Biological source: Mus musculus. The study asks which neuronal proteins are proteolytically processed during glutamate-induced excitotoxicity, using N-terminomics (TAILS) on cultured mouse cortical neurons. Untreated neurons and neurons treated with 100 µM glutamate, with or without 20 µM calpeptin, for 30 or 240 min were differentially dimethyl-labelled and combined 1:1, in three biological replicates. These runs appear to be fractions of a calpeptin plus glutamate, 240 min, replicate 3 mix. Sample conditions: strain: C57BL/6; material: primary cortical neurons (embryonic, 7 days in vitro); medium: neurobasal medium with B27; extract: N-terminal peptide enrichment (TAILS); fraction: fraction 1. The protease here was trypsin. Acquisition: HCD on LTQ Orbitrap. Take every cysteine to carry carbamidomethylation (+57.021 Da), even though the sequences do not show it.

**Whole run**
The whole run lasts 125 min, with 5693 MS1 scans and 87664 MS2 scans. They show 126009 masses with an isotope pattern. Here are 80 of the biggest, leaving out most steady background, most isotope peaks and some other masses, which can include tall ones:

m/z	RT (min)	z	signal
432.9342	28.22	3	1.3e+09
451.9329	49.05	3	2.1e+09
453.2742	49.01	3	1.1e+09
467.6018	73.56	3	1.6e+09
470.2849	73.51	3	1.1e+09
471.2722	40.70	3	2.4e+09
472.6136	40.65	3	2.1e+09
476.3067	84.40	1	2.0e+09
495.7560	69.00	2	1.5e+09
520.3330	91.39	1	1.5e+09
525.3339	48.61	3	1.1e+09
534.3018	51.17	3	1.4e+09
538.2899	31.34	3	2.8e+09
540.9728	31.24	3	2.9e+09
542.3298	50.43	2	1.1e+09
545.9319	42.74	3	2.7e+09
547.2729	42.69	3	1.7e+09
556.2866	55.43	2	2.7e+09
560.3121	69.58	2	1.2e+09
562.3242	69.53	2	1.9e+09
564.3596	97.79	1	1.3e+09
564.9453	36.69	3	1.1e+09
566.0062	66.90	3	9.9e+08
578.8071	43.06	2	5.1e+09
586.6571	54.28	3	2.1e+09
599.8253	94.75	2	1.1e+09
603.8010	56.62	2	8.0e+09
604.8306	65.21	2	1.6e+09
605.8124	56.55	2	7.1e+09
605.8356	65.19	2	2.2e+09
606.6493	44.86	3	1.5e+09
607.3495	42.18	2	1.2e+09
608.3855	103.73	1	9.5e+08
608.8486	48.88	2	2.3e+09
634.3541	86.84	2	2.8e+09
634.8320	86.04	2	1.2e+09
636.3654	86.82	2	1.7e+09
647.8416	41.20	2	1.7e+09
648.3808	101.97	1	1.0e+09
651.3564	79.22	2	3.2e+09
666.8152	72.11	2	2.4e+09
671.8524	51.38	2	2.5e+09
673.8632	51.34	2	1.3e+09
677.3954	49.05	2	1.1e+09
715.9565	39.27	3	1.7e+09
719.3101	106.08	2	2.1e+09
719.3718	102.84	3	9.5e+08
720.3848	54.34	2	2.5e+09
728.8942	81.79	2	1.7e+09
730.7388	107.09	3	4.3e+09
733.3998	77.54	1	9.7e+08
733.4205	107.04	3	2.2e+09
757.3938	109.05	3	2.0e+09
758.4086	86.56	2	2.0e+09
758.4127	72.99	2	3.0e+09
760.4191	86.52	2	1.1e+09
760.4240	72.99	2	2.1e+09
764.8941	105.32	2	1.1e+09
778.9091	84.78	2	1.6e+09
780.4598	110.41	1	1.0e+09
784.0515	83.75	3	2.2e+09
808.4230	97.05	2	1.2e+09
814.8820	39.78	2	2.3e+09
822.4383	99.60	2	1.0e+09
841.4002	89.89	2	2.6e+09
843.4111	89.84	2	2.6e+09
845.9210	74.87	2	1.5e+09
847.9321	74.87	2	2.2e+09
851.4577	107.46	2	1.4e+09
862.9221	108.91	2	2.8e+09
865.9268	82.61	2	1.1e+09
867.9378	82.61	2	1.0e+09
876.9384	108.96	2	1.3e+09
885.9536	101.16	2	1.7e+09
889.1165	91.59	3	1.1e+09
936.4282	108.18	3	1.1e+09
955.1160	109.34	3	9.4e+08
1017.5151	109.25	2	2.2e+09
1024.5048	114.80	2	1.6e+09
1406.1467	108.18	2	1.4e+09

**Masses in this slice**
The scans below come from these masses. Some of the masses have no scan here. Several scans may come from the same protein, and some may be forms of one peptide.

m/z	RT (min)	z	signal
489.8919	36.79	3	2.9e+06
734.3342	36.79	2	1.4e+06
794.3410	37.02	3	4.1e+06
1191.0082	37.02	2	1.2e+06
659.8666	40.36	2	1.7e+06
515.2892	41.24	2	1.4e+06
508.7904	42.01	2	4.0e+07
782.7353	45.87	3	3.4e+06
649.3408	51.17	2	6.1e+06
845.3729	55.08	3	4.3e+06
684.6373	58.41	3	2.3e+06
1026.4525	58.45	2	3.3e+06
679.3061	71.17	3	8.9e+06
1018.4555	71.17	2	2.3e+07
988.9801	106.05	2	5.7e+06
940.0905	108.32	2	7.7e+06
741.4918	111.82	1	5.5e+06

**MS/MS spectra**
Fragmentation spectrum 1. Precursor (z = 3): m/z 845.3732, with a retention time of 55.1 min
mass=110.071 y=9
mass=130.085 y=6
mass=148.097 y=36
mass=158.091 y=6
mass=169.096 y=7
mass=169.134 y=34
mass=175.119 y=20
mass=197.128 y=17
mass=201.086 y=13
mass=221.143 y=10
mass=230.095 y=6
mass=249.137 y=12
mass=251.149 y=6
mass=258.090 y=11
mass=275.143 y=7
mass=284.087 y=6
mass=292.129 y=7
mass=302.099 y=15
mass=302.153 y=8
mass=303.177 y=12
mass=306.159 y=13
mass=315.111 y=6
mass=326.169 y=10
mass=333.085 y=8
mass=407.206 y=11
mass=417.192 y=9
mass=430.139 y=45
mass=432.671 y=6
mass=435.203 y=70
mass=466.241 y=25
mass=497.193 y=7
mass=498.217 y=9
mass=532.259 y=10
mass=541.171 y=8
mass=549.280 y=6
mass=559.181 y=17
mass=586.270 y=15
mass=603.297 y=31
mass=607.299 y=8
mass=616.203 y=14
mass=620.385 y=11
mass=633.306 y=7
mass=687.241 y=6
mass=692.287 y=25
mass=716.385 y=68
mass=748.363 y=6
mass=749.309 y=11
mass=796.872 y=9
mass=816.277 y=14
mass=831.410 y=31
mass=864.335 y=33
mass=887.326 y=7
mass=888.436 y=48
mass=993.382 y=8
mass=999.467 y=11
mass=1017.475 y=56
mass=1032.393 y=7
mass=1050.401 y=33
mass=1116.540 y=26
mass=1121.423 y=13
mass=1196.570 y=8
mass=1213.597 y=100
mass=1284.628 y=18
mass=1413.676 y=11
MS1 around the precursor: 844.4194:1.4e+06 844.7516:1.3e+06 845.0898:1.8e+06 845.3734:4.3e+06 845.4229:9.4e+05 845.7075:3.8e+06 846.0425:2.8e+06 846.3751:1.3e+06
Peptide candidates: {"[+32.0564]-SEGEPCGDEGAEAPVEGDIHYQR": 0.90}
Source protein: Vesicular inhibitory amino acid transporter (Slc32a1, O35633)
Explained peaks: 175.119 [y1+] | 303.177 [y2+] | 466.241 [y3+] | 603.297 [y4+] | 302.153 [y4++] | 716.385 [y5+] | 831.410 [y6+] | 888.436 [y7+] | 1017.475 [y8+] | 1116.540 [y9+] | 1213.597 [y10+] | 607.299 [y10++] | 1284.628 [y11+] | 1413.676 [y12+] | 249.137 [b2+] | 306.159 [b3+] | 435.203 [b4+] | 532.259 [b5+] | 692.287 [b6+] | 749.309 [b7+] | 864.335 [b8+] | 993.382 [b9+] | 1050.401 [b10+] | 1121.423 [b11+] | 158.091 [y1-NH3+] | 586.270 [y4-NH3+] | 407.206 [y6-H2O++] | 999.467 [y8-H2O+] | 1196.570 [y10-NH3+] | 417.192 [b4-H2O+] | 1032.393 [b10-H2O+] | 221.143 [a2+] | 169.096 [internal-AP] | 169.134 [internal-PV-CO] | 197.128 [internal-PV] | 201.086 [internal-AE] | 230.095 [internal-PC-CO] | 251.149 [internal-IH] | 258.090 [internal-PC] | 284.087 [internal-GDE-H2O] | 292.129 [internal-YQ] | 302.099 [internal-GDE] | 315.111 [internal-PCG] | 326.169 [internal-PVE] | 333.085 [internal-CGD] | 430.139 [internal-PCGD] | 498.217 [internal-PVEGD] | 559.181 [internal-PCGDE] | 616.203 [internal-PCGDEG] | 110.071 [Imm-H]

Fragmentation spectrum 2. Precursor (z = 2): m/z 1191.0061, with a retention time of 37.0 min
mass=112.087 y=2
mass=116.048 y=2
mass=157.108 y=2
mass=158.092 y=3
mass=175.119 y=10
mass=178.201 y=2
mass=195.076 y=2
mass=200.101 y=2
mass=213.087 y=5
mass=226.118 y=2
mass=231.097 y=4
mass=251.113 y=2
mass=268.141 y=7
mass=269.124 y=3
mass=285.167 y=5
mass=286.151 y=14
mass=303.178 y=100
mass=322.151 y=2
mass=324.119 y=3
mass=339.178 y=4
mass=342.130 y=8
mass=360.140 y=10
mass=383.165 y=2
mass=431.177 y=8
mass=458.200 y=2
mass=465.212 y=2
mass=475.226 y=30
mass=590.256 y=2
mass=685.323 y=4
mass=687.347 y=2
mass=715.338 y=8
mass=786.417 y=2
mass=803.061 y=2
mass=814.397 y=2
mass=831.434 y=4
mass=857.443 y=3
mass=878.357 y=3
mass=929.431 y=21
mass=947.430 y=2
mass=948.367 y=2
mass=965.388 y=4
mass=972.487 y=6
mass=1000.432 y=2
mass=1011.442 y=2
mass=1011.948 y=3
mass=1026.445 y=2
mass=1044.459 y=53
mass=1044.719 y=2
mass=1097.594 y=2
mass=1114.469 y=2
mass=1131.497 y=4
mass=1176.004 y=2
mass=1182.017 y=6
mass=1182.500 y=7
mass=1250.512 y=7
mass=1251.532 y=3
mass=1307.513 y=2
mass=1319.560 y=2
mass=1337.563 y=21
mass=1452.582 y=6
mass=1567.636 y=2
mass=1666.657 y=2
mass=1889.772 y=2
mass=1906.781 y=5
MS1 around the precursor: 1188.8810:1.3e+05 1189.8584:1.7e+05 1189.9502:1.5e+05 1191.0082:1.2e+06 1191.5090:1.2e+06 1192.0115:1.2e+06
Peptide candidates: {"[+42.0106]-STEAQRVDDSPSTSGGSSDGDQR": 0.99}
Source protein: Ubiquitin-conjugating enzyme E2 E2 (Ube2e2, Q91W82)
Explained peaks: 175.119 [y1+] | 303.178 [y2+] | 475.226 [y4+] | 590.256 [y5+] | 878.357 [y9+] | 965.388 [y10+] | 1337.563 [y14+] | 1452.582 [y15+] | 1011.442 [y20++] | 231.097 [b2+] | 360.140 [b3+] | 431.177 [b4+] | 715.338 [b6+] | 814.397 [b7+] | 929.431 [b8+] | 1044.459 [b9+] | 1131.497 [b10+] | 1906.781 [b19+] | 157.108 [y1-H2O+] | 158.092 [y1-NH3+] | 285.167 [y2-H2O+] | 286.151 [y2-NH3+] | 458.200 [y4-NH3+] | 948.367 [y10-NH3+] | 213.087 [b2-H2O+] | 342.130 [b3-H2O+] | 1026.445 [b9-H2O+] | 1114.469 [b10-NH3+] | 1889.772 [b19-NH3+] | 1182.500 [precursor-NH3++] | 200.101 [internal-AQ] | 112.087 [Imm-R-NH3] | 1011.948 [y20++ 13C]

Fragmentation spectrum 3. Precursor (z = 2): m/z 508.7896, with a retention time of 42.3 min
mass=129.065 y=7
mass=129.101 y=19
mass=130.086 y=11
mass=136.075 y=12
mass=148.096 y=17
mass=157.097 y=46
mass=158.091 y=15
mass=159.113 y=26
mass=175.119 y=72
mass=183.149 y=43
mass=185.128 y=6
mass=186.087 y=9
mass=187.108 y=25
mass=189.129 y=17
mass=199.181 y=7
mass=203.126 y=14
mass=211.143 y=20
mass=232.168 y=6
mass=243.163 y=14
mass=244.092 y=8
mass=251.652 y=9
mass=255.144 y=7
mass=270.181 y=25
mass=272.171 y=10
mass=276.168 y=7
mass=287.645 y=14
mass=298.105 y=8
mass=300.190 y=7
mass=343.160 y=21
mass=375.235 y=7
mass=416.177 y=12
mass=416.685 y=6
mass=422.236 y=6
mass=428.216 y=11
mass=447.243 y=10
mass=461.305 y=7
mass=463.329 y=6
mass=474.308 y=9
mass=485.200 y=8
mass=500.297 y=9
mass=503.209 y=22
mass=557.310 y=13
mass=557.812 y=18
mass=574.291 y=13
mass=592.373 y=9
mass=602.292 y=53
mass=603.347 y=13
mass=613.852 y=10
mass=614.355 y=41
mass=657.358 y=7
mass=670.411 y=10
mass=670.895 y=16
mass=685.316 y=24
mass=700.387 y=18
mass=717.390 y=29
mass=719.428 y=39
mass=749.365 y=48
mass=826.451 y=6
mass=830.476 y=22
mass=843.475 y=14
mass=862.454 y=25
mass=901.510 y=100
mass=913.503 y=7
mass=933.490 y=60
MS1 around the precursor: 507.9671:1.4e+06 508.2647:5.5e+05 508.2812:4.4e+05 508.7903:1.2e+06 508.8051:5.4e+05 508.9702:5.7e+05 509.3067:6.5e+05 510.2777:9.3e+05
Peptide candidates: {"[+28.0313]-SAINEVVTR": 0.90}
Source protein: Large ribosomal subunit protein eL31 (Rpl31, P62900)
Explained peaks: 175.119 [y1+] | 276.168 [y2+] | 375.235 [y3+] | 474.308 [y4+] | 603.347 [y5+] | 717.390 [y6+] | 830.476 [y7+] | 901.510 [y8+] | 187.108 [b2+] | 300.190 [b3+] | 158.091 [y1-NH3+] | 159.113 [a2+] | 343.160 [internal-NEV] | 428.216 [internal-AINE]

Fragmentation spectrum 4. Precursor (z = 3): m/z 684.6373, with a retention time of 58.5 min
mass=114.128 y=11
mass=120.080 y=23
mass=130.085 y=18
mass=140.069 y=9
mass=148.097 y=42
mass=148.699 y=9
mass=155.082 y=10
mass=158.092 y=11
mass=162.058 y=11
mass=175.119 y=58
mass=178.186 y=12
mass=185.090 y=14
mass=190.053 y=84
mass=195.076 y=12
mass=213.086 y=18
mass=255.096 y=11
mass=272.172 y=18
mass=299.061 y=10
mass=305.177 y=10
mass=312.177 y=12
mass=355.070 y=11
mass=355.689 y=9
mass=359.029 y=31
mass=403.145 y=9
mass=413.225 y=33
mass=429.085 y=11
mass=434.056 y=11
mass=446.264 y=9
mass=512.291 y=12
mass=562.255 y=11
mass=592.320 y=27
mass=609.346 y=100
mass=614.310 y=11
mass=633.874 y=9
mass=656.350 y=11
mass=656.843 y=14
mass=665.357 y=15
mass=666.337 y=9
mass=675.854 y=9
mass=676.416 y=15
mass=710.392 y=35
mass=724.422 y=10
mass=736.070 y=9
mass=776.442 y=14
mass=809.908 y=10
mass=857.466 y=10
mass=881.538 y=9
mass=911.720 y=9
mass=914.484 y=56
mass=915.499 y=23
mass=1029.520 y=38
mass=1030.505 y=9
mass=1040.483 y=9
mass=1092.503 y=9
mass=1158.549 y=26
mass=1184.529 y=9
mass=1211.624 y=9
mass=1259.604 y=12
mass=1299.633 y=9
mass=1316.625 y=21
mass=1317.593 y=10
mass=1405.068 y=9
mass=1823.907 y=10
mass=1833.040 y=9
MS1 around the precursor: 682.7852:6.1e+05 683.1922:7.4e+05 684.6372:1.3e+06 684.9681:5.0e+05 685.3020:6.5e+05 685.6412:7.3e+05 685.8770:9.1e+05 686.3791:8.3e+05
Peptide candidates: {"[+42.0106]-M[+15.9949]ETQSTGTEDGFTPVTHR": 0.99}
Source protein: RNA-binding protein PNO1 (Pno1, Q9CPS7)
Explained peaks: 175.119 [y1+] | 312.177 [y2+] | 413.225 [y3+] | 512.291 [y4+] | 609.346 [y5+] | 305.177 [y5++] | 710.392 [y6+] | 857.466 [y7+] | 914.484 [y8+] | 1029.520 [y9+] | 1158.549 [y10+] | 1259.604 [y11+] | 1316.625 [y12+] | 190.053 [b1+] | 158.092 [y1-NH3+] | 592.320 [y5-NH3+] | 255.096 [b2-CH4SO+] | 162.058 [a1+] | 403.145 [internal-GTED] | 120.080 [Imm-F]

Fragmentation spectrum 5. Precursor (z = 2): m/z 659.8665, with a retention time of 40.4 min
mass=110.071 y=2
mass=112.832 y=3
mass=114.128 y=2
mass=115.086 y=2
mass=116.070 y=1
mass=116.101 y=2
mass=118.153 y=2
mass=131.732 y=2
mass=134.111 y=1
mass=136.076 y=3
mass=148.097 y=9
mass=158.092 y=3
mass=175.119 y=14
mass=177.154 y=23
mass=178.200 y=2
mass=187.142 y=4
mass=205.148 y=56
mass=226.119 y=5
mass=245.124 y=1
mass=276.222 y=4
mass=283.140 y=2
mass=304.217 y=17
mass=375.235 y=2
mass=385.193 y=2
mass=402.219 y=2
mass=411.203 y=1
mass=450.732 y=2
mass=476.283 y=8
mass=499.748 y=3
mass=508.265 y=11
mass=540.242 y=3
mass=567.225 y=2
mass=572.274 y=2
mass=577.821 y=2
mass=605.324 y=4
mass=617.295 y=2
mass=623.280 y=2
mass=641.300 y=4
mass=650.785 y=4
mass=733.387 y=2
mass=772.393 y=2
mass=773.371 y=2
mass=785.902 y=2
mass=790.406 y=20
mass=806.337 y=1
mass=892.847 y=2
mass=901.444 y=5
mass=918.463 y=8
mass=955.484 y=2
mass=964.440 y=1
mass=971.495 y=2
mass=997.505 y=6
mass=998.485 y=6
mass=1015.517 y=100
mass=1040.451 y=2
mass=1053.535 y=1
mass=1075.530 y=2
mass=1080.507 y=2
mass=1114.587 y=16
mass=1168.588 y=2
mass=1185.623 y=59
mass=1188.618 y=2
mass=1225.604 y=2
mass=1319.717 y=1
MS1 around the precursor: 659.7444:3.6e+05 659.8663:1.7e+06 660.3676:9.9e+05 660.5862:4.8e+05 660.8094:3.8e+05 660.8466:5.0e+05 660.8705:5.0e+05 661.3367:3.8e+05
Peptide candidates: {"[+32.0564]-TAVPQGQETLSR": 0.90}
Source protein: Ankyrin-2 (Ank2, Q8C8R3)
Explained peaks: 175.119 [y1+] | 375.235 [y3+] | 476.283 [y4+] | 605.324 [y5+] | 733.387 [y6+] | 790.406 [y7+] | 918.463 [y8+] | 1015.517 [y9+] | 508.265 [y9++] | 1114.587 [y10+] | 1185.623 [y11+] | 134.111 [b1+] | 205.148 [b2+] | 304.217 [b3+] | 158.092 [y1-NH3+] | 245.124 [y2-NH3+] | 772.393 [y7-H2O+] | 901.444 [y8-NH3+] | 450.732 [y8-H2O++] | 997.505 [y9-H2O+] | 998.485 [y9-NH3+] | 499.748 [y9-NH3++] | 1168.588 [y11-NH3+] | 177.154 [a2+] | 276.222 [a3+] | 226.119 [internal-PQ] | 283.140 [internal-PQG] | 540.242 [internal-PQGQE]

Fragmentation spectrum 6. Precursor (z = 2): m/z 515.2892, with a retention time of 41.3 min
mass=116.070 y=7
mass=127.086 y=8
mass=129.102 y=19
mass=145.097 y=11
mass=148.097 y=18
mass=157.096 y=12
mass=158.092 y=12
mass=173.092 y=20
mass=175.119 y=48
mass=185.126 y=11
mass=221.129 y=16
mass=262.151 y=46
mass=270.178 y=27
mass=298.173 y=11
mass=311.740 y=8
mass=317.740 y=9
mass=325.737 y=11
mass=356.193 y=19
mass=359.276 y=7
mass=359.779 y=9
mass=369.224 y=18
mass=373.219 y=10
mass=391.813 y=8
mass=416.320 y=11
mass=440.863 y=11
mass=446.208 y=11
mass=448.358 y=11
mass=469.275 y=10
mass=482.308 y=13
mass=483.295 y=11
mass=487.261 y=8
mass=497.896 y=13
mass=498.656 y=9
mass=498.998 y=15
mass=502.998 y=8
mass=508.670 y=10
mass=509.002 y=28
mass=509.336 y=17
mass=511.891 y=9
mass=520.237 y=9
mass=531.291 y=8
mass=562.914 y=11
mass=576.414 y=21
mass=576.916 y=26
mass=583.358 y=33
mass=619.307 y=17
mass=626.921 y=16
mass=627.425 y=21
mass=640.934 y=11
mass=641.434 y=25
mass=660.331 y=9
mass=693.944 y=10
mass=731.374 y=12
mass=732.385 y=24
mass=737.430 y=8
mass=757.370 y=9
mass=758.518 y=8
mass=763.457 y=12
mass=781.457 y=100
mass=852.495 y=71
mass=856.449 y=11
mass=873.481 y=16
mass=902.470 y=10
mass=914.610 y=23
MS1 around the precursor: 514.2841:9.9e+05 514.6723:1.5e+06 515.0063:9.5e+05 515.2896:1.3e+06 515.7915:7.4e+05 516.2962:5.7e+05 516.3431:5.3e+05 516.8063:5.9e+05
Peptide candidates: {"[+28.0313]-QQAADLISR": 0.90}
Source protein: Splicing factor 3B subunit 1 (Sf3b1, Q99NB9)
Explained peaks: 175.119 [y1+] | 262.151 [y2+] | 873.481 [y8+] | 157.096 [b1+] | 356.193 [b3+] | 158.092 [y1-NH3+] | 856.449 [y8-NH3+] | 129.102 [a1+]

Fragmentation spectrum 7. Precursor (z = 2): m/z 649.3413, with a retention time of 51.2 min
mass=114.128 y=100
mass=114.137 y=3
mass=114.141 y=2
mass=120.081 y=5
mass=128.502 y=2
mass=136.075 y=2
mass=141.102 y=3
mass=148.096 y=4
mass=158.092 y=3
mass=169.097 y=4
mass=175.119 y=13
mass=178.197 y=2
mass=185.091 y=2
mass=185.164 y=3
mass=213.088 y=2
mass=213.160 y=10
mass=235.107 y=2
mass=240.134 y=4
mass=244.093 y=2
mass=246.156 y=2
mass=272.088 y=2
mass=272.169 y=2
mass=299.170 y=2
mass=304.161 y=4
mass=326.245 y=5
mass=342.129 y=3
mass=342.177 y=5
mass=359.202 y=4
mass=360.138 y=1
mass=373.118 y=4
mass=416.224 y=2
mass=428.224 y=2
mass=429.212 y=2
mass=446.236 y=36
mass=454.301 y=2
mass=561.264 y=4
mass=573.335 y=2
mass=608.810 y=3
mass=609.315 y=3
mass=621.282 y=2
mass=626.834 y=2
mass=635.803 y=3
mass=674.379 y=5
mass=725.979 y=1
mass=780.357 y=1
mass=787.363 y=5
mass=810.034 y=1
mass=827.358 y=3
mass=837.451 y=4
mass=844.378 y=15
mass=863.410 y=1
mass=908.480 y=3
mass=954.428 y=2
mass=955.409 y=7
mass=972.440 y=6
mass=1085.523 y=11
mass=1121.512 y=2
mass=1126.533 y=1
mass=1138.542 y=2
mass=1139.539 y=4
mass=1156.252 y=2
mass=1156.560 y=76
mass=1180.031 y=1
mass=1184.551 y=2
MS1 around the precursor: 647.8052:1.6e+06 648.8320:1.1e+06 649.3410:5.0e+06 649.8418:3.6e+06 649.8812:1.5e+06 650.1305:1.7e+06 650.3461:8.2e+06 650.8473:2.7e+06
Peptide candidates: {"[+28.0313]-LAIQGPEDSPSR": 0.90}
Source protein: Myeloid leukemia factor 2 (Mlf2, Q99KX1)
Explained peaks: 175.119 [y1+] | 359.202 [y3+] | 446.236 [y4+] | 561.264 [y5+] | 787.363 [y7+] | 844.378 [y8+] | 972.440 [y9+] | 1085.523 [y10+] | 1156.560 [y11+] | 213.160 [b2+] | 326.245 [b3+] | 454.301 [b4+] | 158.092 [y1-NH3+] | 342.177 [y3-NH3+] | 428.224 [y4-H2O+] | 429.212 [y4-NH3+] | 827.358 [y8-NH3+] | 954.428 [y9-H2O+] | 955.409 [y9-NH3+] | 1138.542 [y11-H2O+] | 1139.539 [y11-NH3+] | 114.128 [a1+] | 185.164 [a2+] | 185.091 [internal-SP] | 299.170 [internal-IQG] | 342.129 [internal-PED]

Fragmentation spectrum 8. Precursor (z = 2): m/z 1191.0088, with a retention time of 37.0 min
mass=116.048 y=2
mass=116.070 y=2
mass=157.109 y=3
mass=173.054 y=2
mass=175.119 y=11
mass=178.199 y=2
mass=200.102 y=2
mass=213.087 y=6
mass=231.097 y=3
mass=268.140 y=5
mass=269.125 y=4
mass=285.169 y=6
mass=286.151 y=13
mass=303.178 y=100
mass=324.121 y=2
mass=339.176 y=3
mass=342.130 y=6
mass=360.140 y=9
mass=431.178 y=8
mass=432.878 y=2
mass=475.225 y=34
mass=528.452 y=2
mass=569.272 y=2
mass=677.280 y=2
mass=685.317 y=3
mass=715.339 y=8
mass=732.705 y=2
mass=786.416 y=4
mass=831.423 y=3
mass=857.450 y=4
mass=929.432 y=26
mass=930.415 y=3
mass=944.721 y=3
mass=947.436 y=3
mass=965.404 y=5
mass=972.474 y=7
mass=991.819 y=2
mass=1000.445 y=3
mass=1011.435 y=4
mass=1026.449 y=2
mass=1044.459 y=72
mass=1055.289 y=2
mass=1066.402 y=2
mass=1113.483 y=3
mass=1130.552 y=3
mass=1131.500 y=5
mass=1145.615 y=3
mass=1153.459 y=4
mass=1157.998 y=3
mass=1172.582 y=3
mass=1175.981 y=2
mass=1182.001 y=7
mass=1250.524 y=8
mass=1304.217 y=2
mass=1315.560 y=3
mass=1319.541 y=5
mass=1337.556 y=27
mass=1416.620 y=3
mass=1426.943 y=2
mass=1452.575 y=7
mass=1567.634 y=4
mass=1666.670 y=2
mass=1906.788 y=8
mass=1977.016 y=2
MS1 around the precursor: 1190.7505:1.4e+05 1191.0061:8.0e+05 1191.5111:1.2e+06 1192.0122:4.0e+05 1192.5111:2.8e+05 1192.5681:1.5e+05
The same precursor as scan 2 and at about the same time. Recurring here: scan 2's b19+, y1+, y2+, y4+, y10+, y14+, y15+ and y20++.
Peptide candidates: {"[+42.0106]-STEAQRVDDSPSTSGGSSDGDQR": 0.99}
Source protein: Ubiquitin-conjugating enzyme E2 E2 (Ube2e2, Q91W82)
Explained peaks: 175.119 [y1+] | 303.178 [y2+] | 475.225 [y4+] | 677.280 [y6+] | 965.404 [y10+] | 1153.459 [y12+] | 1250.524 [y13+] | 1337.556 [y14+] | 1452.575 [y15+] | 1567.634 [y16+] | 1666.670 [y17+] | 1011.435 [y20++] | 231.097 [b2+] | 360.140 [b3+] | 431.178 [b4+] | 715.339 [b6+] | 929.432 [b8+] | 1044.459 [b9+] | 1131.500 [b10+] | 1315.560 [b12+] | 1416.620 [b13+] | 1906.788 [b19+] | 157.109 [y1-H2O+] | 285.169 [y2-H2O+] | 286.151 [y2-NH3+] | 1319.541 [y14-H2O+] | 213.087 [b2-H2O+] | 342.130 [b3-H2O+] | 1026.449 [b9-H2O+] | 1113.483 [b10-H2O+] | 1182.001 [precursor-H2O++] | 173.054 [internal-DG] | 200.102 [internal-AQ]

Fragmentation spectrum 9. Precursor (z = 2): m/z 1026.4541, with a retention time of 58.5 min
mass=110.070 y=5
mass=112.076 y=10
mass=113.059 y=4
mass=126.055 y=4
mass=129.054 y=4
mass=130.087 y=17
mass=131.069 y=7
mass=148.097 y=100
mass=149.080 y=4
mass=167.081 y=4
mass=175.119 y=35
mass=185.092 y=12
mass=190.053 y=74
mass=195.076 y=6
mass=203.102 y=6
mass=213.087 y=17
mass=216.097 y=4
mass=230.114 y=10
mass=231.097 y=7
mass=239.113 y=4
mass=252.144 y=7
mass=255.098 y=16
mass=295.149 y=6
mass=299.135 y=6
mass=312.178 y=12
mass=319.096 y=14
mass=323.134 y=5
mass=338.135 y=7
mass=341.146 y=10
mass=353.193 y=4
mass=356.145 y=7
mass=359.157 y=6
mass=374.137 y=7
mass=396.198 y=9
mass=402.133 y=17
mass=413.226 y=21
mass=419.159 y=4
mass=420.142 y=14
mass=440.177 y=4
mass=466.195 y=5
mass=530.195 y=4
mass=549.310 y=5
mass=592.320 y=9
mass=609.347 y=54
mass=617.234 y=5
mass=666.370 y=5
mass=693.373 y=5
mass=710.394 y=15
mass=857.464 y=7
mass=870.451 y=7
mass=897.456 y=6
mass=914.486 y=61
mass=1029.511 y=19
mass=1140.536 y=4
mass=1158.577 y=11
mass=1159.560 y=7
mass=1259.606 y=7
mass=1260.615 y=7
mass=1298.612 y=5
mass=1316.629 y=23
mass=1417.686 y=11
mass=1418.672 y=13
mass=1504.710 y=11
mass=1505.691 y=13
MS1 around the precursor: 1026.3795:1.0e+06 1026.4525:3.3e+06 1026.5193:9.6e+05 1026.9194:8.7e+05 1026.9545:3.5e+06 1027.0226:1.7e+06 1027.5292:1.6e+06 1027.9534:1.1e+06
Same neutral mass as scan 4, at another charge and at about the same time. The peaks in common include that scan's y3+, y5+, y6+, y7+, y8+, y9+, y11+ and y12+.
Peptide candidates: {"[+42.0106]-M[+15.9949]ETQSTGTEDGFTPVTHR": 0.99}
Source protein: RNA-binding protein PNO1 (Pno1, Q9CPS7)
Explained peaks: 175.119 [y1+] | 312.178 [y2+] | 413.226 [y3+] | 609.347 [y5+] | 710.394 [y6+] | 857.464 [y7+] | 914.486 [y8+] | 1029.511 [y9+] | 1259.606 [y11+] | 1316.629 [y12+] | 1504.710 [y14+] | 190.053 [b1+] | 319.096 [b2+] | 420.142 [b3+] | 295.149 [y2-NH3+] | 396.198 [y3-NH3+] | 592.320 [y5-NH3+] | 693.373 [y6-NH3+] | 897.456 [y8-NH3+] | 1140.536 [y10-H2O+] | 1298.612 [y12-H2O+] | 255.098 [b2-CH4SO+] | 356.145 [b3-CH4SO+] | 402.133 [b3-H2O+] | 530.195 [b4-H2O+] | 203.102 [internal-ET-CO] | 213.087 [internal-ET-H2O] | 216.097 [internal-QS] | 230.114 [internal-TQ] | 231.097 [internal-ET] | 239.113 [internal-TH] | 341.146 [internal-ETQ-H2O] | 359.157 [internal-ETQ] | 110.070 [Imm-H] | 1260.615 [y11+ 13C]

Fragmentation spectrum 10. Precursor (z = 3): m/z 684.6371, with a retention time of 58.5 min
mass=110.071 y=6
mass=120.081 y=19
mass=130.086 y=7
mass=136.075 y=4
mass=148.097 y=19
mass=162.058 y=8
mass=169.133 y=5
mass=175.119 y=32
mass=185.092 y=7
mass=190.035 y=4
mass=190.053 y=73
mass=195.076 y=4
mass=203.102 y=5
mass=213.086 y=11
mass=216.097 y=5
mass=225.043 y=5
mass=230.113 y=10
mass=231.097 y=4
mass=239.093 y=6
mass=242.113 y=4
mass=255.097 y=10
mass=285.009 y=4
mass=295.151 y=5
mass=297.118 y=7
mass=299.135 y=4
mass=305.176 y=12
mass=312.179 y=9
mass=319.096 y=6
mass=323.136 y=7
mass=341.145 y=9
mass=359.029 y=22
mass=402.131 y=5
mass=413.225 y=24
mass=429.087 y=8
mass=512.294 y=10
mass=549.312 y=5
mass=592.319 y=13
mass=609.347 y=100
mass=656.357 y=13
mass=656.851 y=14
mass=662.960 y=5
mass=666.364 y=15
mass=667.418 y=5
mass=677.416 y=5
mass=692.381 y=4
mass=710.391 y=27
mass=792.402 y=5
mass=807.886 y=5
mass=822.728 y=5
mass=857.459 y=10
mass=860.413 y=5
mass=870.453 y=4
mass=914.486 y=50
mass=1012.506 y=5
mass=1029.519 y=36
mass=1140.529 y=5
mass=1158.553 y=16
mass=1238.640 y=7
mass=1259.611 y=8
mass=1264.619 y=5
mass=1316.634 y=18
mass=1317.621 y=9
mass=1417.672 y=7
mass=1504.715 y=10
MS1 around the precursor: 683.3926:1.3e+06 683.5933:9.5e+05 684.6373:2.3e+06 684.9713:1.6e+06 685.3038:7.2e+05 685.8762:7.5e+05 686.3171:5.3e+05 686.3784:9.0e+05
The same precursor as scan 4 and at about the same time. Recurring here: that scan's y5++, y6+, y7+, y8+, y9+, y10+, y11+ and y12+.
Peptide candidates: {"[+42.0106]-M[+15.9949]ETQSTGTEDGFTPVTHR": 0.99}
Source protein: RNA-binding protein PNO1 (Pno1, Q9CPS7)
Explained peaks: 175.119 [y1+] | 312.179 [y2+] | 413.225 [y3+] | 512.294 [y4+] | 609.347 [y5+] | 305.176 [y5++] | 710.391 [y6+] | 857.459 [y7+] | 914.486 [y8+] | 1029.519 [y9+] | 1158.553 [y10+] | 1259.611 [y11+] | 1316.634 [y12+] | 1417.672 [y13+] | 1504.715 [y14+] | 190.053 [b1+] | 319.096 [b2+] | 295.151 [y2-NH3+] | 592.319 [y5-NH3+] | 692.381 [y6-H2O+] | 807.886 [y15-H2O++] | 255.097 [b2-CH4SO+] | 402.131 [b3-H2O+] | 162.058 [a1+] | 203.102 [internal-ET-CO] | 213.086 [internal-ET-H2O] | 216.097 [internal-QS] | 230.113 [internal-TQ] | 231.097 [internal-ET] | 110.071 [Imm-H] | 120.081 [Imm-F]

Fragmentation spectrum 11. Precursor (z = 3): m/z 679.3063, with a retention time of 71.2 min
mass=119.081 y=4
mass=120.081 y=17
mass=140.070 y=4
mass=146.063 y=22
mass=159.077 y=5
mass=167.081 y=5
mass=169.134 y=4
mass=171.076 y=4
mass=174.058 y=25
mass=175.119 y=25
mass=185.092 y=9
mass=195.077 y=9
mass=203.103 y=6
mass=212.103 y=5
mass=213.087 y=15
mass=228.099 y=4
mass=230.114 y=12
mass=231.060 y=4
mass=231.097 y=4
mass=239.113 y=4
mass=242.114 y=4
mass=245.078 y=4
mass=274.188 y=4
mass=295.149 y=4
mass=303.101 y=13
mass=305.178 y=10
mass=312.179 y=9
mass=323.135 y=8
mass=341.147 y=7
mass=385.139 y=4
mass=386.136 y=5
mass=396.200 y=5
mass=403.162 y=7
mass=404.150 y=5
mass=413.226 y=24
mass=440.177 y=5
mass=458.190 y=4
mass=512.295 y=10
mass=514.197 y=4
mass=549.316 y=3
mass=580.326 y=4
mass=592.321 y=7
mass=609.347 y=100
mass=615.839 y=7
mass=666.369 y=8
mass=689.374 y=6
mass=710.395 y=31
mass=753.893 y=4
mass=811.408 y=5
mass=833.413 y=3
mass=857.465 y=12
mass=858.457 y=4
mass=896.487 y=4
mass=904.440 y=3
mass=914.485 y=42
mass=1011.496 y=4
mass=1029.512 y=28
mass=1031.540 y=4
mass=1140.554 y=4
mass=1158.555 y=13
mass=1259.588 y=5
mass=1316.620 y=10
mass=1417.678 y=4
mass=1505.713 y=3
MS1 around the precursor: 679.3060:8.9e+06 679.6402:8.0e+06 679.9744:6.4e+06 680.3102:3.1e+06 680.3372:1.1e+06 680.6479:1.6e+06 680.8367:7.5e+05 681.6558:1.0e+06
Against scan 10, this peptide measures about 15.99 Da lighter. Recurring here: scan 10's y5++, y6+, y7+, y8+, y9+, y10+, y12+ and y13+. Moved by the same mass: that scan's b1+ to 174.058, b2+ to 303.101.
Peptide candidates: {"[+42.0106]-METQSTGTEDGFTPVTHR": 0.99}
Source protein: RNA-binding protein PNO1 (Pno1, Q9CPS7)
Explained peaks: 175.119 [y1+] | 312.179 [y2+] | 413.226 [y3+] | 512.295 [y4+] | 609.347 [y5+] | 305.178 [y5++] | 710.395 [y6+] | 857.465 [y7+] | 914.485 [y8+] | 1029.512 [y9+] | 1158.555 [y10+] | 1316.620 [y12+] | 1417.678 [y13+] | 174.058 [b1+] | 303.101 [b2+] | 404.150 [b3+] | 295.149 [y2-NH3+] | 396.200 [y3-NH3+] | 592.321 [y5-NH3+] | 1011.496 [y9-H2O+] | 1140.554 [y10-H2O+] | 386.136 [b3-H2O+] | 514.197 [b4-H2O+] | 146.063 [a1+] | 159.077 [internal-TG] | 203.103 [internal-ET-CO] | 212.103 [internal-TQ-H2O] | 213.087 [internal-ET-H2O] | 230.114 [internal-TQ] | 231.097 [internal-ET] | 239.113 [internal-TH] | 245.078 [internal-ED] | 120.081 [Imm-F]

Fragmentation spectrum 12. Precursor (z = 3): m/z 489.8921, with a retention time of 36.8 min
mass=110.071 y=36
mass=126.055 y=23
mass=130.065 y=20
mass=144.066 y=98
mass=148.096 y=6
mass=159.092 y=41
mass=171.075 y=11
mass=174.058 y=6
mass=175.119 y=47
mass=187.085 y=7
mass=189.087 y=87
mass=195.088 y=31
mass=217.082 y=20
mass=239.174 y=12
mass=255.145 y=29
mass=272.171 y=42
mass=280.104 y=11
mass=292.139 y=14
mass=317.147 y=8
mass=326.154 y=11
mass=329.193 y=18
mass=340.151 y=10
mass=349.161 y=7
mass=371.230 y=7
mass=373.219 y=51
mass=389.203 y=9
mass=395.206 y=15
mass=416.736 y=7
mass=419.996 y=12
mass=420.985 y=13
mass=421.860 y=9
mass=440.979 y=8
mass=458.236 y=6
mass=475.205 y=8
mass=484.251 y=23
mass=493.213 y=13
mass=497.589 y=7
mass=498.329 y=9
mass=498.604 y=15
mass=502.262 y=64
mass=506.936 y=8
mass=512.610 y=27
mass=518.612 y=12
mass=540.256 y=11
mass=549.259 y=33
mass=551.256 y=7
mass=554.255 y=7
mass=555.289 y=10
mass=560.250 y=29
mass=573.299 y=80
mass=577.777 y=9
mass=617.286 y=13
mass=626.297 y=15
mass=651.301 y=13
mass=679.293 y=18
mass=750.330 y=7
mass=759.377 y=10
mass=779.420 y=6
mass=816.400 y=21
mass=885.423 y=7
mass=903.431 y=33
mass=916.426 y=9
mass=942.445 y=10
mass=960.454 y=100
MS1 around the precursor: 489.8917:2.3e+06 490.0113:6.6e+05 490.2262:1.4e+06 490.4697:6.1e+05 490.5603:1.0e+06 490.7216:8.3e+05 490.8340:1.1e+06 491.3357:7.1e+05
Peptide candidates: {"DTPGHGSGWAETPR": 0.99}
Source protein: Splicing factor 3B subunit 1 (Sf3b1, Q99NB9)
Explained peaks: 175.119 [y1+] | 272.171 [y2+] | 373.219 [y3+] | 502.262 [y4+] | 573.299 [y5+] | 759.377 [y6+] | 816.400 [y7+] | 903.431 [y8+] | 960.454 [y9+] | 549.259 [y10++] | 626.297 [y12++] | 217.082 [b2+] | 255.145 [y2-NH3+] | 484.251 [y4-H2O+] | 555.289 [y5-H2O+] | 885.423 [y8-H2O+] | 942.445 [y9-H2O+] | 540.256 [y10-H2O++] | 617.286 [y12-H2O++] | 189.087 [a2+] | 195.088 [internal-GH] | 292.139 [internal-PGH] | 349.161 [internal-PGHG] | 493.213 [internal-PGHGSG] | 110.071 [Imm-H] | 159.092 [Imm-W]

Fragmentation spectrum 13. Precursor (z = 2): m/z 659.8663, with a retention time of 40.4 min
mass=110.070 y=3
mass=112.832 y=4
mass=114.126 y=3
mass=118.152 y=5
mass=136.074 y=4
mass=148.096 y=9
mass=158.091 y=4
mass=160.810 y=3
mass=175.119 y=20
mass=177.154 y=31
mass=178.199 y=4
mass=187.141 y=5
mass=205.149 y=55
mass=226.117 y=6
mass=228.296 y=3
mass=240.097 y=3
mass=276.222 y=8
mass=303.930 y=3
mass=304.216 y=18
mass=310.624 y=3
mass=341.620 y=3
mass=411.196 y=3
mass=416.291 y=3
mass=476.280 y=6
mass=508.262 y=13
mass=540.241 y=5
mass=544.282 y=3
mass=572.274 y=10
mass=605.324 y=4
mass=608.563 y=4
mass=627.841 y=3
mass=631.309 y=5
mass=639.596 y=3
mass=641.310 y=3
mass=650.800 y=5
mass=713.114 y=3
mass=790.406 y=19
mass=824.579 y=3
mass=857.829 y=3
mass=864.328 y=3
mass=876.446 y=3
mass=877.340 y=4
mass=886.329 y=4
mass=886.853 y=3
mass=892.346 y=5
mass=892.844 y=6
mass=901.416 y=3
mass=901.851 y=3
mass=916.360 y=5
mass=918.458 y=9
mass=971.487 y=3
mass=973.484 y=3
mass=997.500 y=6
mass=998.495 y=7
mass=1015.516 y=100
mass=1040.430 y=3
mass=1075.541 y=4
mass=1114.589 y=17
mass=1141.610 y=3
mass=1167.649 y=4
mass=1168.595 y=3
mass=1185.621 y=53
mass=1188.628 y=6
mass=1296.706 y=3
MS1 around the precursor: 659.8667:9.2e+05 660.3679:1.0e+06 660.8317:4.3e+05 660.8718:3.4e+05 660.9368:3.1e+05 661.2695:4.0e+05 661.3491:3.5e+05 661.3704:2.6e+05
Same precursor as scan 5 and at about the same time. Shared peaks include scan 5's y4+, y5+, y7+, y8+, y9+, y9++, y10+ and y11+.
Peptide candidates: {"[+32.0564]-TAVPQGQETLSR": 0.90}
Source protein: Ankyrin-2 (Ank2, Q8C8R3)
Explained peaks: 175.119 [y1+] | 476.280 [y4+] | 605.324 [y5+] | 790.406 [y7+] | 918.458 [y8+] | 1015.516 [y9+] | 508.262 [y9++] | 1114.589 [y10+] | 1185.621 [y11+] | 205.149 [b2+] | 304.216 [b3+] | 158.091 [y1-NH3+] | 997.500 [y9-H2O+] | 998.495 [y9-NH3+] | 1168.595 [y11-NH3+] | 187.141 [b2-H2O+] | 177.154 [a2+] | 276.222 [a3+] | 226.117 [internal-PQ] | 411.196 [internal-PQGQ] | 540.241 [internal-PQGQE]

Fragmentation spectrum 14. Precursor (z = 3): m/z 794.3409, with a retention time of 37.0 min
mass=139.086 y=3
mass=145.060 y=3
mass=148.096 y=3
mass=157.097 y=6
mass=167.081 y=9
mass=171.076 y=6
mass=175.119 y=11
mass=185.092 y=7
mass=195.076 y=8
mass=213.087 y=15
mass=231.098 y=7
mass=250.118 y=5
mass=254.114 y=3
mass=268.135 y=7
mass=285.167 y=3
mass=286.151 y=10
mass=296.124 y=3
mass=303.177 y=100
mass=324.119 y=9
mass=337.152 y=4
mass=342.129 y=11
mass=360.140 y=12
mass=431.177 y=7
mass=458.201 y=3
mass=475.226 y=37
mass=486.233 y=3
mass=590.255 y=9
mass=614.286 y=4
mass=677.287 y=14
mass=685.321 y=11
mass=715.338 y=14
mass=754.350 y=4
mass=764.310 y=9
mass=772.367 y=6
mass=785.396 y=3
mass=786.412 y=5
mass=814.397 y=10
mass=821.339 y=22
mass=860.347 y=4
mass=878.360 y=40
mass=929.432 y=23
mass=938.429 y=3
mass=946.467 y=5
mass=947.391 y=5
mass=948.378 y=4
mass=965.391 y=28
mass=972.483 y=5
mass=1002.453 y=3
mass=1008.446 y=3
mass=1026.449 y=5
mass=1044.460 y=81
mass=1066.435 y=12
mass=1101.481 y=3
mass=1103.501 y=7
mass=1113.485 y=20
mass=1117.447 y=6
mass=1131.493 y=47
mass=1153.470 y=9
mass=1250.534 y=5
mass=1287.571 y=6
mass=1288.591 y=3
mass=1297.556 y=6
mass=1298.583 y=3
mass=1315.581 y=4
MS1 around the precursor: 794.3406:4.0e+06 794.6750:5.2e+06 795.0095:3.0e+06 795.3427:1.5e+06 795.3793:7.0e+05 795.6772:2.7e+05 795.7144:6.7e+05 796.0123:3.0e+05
Same neutral mass as scan 8, in a different charge state and at about the same time. Recurring here: scan 8's b12+, y1+, y2+, y4+, y6+, y10+, y12+ and y13+.
Peptide candidates: {"[+42.0106]-STEAQRVDDSPSTSGGSSDGDQR": 0.99}
Source protein: Ubiquitin-conjugating enzyme E2 E2 (Ube2e2, Q91W82)
Explained peaks: 175.119 [y1+] | 303.177 [y2+] | 475.226 [y4+] | 590.255 [y5+] | 677.287 [y6+] | 764.310 [y7+] | 821.339 [y8+] | 878.360 [y9+] | 965.391 [y10+] | 1066.435 [y11+] | 1153.470 [y12+] | 1250.534 [y13+] | 231.098 [b2+] | 360.140 [b3+] | 431.177 [b4+] | 715.338 [b6+] | 929.432 [b8+] | 1044.460 [b9+] | 1131.493 [b10+] | 1315.581 [b12+] | 285.167 [y2-H2O+] | 286.151 [y2-NH3+] | 458.201 [y4-NH3+] | 860.347 [y9-H2O+] | 213.087 [b2-H2O+] | 342.129 [b3-H2O+] | 1026.449 [b9-H2O+] | 1113.485 [b10-H2O+] | 1297.556 [b12-H2O+] | 1103.501 [a10+] | 145.060 [internal-SG] | 157.097 [internal-SP-CO] | 167.081 [internal-SP-H2O] | 185.092 [internal-SP] | 486.233 [internal-RVDD]

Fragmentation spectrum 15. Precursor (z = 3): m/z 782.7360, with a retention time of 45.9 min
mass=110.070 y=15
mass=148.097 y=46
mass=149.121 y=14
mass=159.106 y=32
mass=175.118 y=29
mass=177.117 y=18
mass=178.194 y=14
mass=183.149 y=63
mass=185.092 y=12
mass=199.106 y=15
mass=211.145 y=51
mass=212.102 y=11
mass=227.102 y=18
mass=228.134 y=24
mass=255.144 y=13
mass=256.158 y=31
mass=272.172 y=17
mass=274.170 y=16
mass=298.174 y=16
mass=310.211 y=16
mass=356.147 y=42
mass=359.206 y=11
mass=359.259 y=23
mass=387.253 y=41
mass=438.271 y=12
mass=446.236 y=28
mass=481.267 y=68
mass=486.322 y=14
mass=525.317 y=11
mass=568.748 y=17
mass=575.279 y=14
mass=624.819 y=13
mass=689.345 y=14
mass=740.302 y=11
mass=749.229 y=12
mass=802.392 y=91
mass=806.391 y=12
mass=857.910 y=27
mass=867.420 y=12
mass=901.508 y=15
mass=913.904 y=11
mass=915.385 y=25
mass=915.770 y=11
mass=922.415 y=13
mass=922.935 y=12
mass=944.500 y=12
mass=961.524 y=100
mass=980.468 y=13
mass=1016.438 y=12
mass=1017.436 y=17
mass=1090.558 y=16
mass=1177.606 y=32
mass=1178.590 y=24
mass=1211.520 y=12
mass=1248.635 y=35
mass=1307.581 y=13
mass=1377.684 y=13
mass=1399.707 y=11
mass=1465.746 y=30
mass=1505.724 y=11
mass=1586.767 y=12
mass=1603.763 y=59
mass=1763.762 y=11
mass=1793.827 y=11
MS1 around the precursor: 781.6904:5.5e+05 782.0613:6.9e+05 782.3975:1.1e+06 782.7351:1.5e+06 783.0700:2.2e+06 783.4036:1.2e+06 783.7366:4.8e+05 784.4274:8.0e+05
Peptide candidates: {"[+32.0564]-GSPIVQEPEEASEPK[+32.0564]EESSPR": 0.90}
Source protein: Ankyrin-2 (Ank2, Q8C8R3)
Explained peaks: 175.118 [y1+] | 272.172 [y2+] | 359.206 [y3+] | 446.236 [y4+] | 575.279 [y5+] | 961.524 [y8+] | 481.267 [y8++] | 1090.558 [y9+] | 1177.606 [y10+] | 1248.635 [y11+] | 624.819 [y11++] | 1377.684 [y12+] | 689.345 [y12++] | 1603.763 [y14+] | 802.392 [y14++] | 980.468 [y17++] | 177.117 [b2+] | 274.170 [b3+] | 387.253 [b4+] | 486.322 [b5+] | 255.144 [y2-NH3+] | 944.500 [y8-NH3+] | 1586.767 [y14-NH3+] | 857.910 [y15-H2O++] | 922.415 [y16-NH3++] | 159.106 [b2-H2O+] | 256.158 [b3-H2O+] | 149.121 [a2+] | 359.259 [a4+] | 183.149 [internal-PI-CO] | 185.092 [internal-SP] | 199.106 [internal-EP-CO] | 211.145 [internal-PI] | 227.102 [internal-EP] | 228.134 [internal-VQ] | 298.174 [internal-SPI] | 310.211 [internal-PIV] | 356.147 [internal-EPE] | 438.271 [internal-PIVQ]

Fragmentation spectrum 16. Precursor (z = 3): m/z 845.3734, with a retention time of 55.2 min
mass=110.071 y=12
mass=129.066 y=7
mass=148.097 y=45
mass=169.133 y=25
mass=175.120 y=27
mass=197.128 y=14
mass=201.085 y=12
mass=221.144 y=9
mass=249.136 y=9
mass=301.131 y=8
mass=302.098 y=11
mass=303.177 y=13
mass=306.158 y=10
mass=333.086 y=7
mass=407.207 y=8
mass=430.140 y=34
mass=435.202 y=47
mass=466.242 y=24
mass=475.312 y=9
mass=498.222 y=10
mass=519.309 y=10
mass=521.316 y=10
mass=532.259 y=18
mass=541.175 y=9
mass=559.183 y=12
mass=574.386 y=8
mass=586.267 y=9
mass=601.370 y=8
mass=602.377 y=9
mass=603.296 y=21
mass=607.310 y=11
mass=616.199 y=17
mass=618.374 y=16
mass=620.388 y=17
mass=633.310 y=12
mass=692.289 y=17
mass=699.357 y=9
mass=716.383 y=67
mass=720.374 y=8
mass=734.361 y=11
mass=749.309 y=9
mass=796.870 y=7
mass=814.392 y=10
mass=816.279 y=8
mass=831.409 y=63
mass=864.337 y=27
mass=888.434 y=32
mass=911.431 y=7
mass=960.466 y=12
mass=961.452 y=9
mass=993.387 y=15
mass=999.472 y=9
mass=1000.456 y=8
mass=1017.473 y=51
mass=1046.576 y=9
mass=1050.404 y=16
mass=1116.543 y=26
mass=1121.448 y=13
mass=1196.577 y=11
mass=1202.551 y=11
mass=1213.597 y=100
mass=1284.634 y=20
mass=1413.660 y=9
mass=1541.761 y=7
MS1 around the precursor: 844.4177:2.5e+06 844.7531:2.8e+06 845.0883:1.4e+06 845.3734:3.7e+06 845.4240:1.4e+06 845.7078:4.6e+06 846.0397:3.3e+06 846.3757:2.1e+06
The same precursor as scan 1 and at about the same time. The peaks in common include that scan's y6+, y7+, y8+, y9+, y10+, y10++, y11+ and y12+.
Peptide candidates: {"[+32.0564]-SEGEPCGDEGAEAPVEGDIHYQR": 0.90}
Source protein: Vesicular inhibitory amino acid transporter (Slc32a1, O35633)
Explained peaks: 175.120 [y1+] | 303.177 [y2+] | 466.242 [y3+] | 603.296 [y4+] | 716.383 [y5+] | 831.409 [y6+] | 888.434 [y7+] | 1017.473 [y8+] | 1116.543 [y9+] | 1213.597 [y10+] | 607.310 [y10++] | 1284.634 [y11+] | 1413.660 [y12+] | 1541.761 [y14+] | 249.136 [b2+] | 306.158 [b3+] | 435.202 [b4+] | 532.259 [b5+] | 692.289 [b6+] | 749.309 [b7+] | 864.337 [b8+] | 993.387 [b9+] | 1050.404 [b10+] | 1121.448 [b11+] | 586.267 [y4-NH3+] | 699.357 [y5-NH3+] | 814.392 [y6-NH3+] | 407.207 [y6-H2O++] | 999.472 [y8-H2O+] | 1000.456 [y8-NH3+] | 1196.577 [y10-NH3+] | 734.361 [y13-NH3++] | 221.144 [a2+] | 129.066 [internal-GA] | 169.133 [internal-PV-CO] | 197.128 [internal-PV] | 201.085 [internal-AE] | 301.131 [internal-HY] | 302.098 [internal-GDE] | 333.086 [internal-CGD] | 430.140 [internal-PCGD] | 498.222 [internal-PVEGD] | 559.183 [internal-PCGDE] | 616.199 [internal-PCGDEG] | 110.071 [Imm-H]

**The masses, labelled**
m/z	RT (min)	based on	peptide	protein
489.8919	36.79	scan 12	DTPGHGSGWAETPR	Sf3b1
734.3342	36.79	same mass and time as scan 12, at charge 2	DTPGHGSGWAETPR	Sf3b1
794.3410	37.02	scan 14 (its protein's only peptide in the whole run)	[+42.0106]-STEAQRVDDSPSTSGGSSDGDQR	Ube2e2 (rests on one peptide)
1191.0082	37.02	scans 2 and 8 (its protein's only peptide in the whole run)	[+42.0106]-STEAQRVDDSPSTSGGSSDGDQR	Ube2e2 (rests on one peptide)
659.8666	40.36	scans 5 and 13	[+32.0564]-TAVPQGQETLSR	Ank2
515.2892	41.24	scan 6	[+28.0313]-QQAADLISR	Sf3b1
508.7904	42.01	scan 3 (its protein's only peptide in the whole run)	[+28.0313]-SAINEVVTR	Rpl31 (rests on one peptide)
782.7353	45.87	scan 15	[+32.0564]-GSPIVQEPEEASEPK[+32.0564]EESSPR	Ank2
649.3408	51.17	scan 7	[+28.0313]-LAIQGPEDSPSR	Mlf2
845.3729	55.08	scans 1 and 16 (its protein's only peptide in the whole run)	[+32.0564]-SEGEPCGDEGAEAPVEGDIHYQR	Slc32a1 (rests on one peptide)
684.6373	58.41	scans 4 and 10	[+42.0106]-M[+15.9949]ETQSTGTEDGFTPVTHR	Pno1
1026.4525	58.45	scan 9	[+42.0106]-M[+15.9949]ETQSTGTEDGFTPVTHR	Pno1
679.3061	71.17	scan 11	[+42.0106]-METQSTGTEDGFTPVTHR	Pno1
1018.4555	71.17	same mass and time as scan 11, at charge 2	[+42.0106]-METQSTGTEDGFTPVTHR	Pno1
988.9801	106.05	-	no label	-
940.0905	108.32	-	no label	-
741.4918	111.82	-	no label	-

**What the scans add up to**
- Scans 5, 13 and 15: 2 peptides of Ankyrin-2 (Ank2, Q8C8R3). These scans cover residues 3324-3335 and 3763-3783 of its 3898 residues.
- Scans 6 and 12: 2 peptides of Splicing factor 3B subunit 1 (Sf3b1, Q99NB9). These scans cover residues 302-315 and 949-957 of its 1304 residues.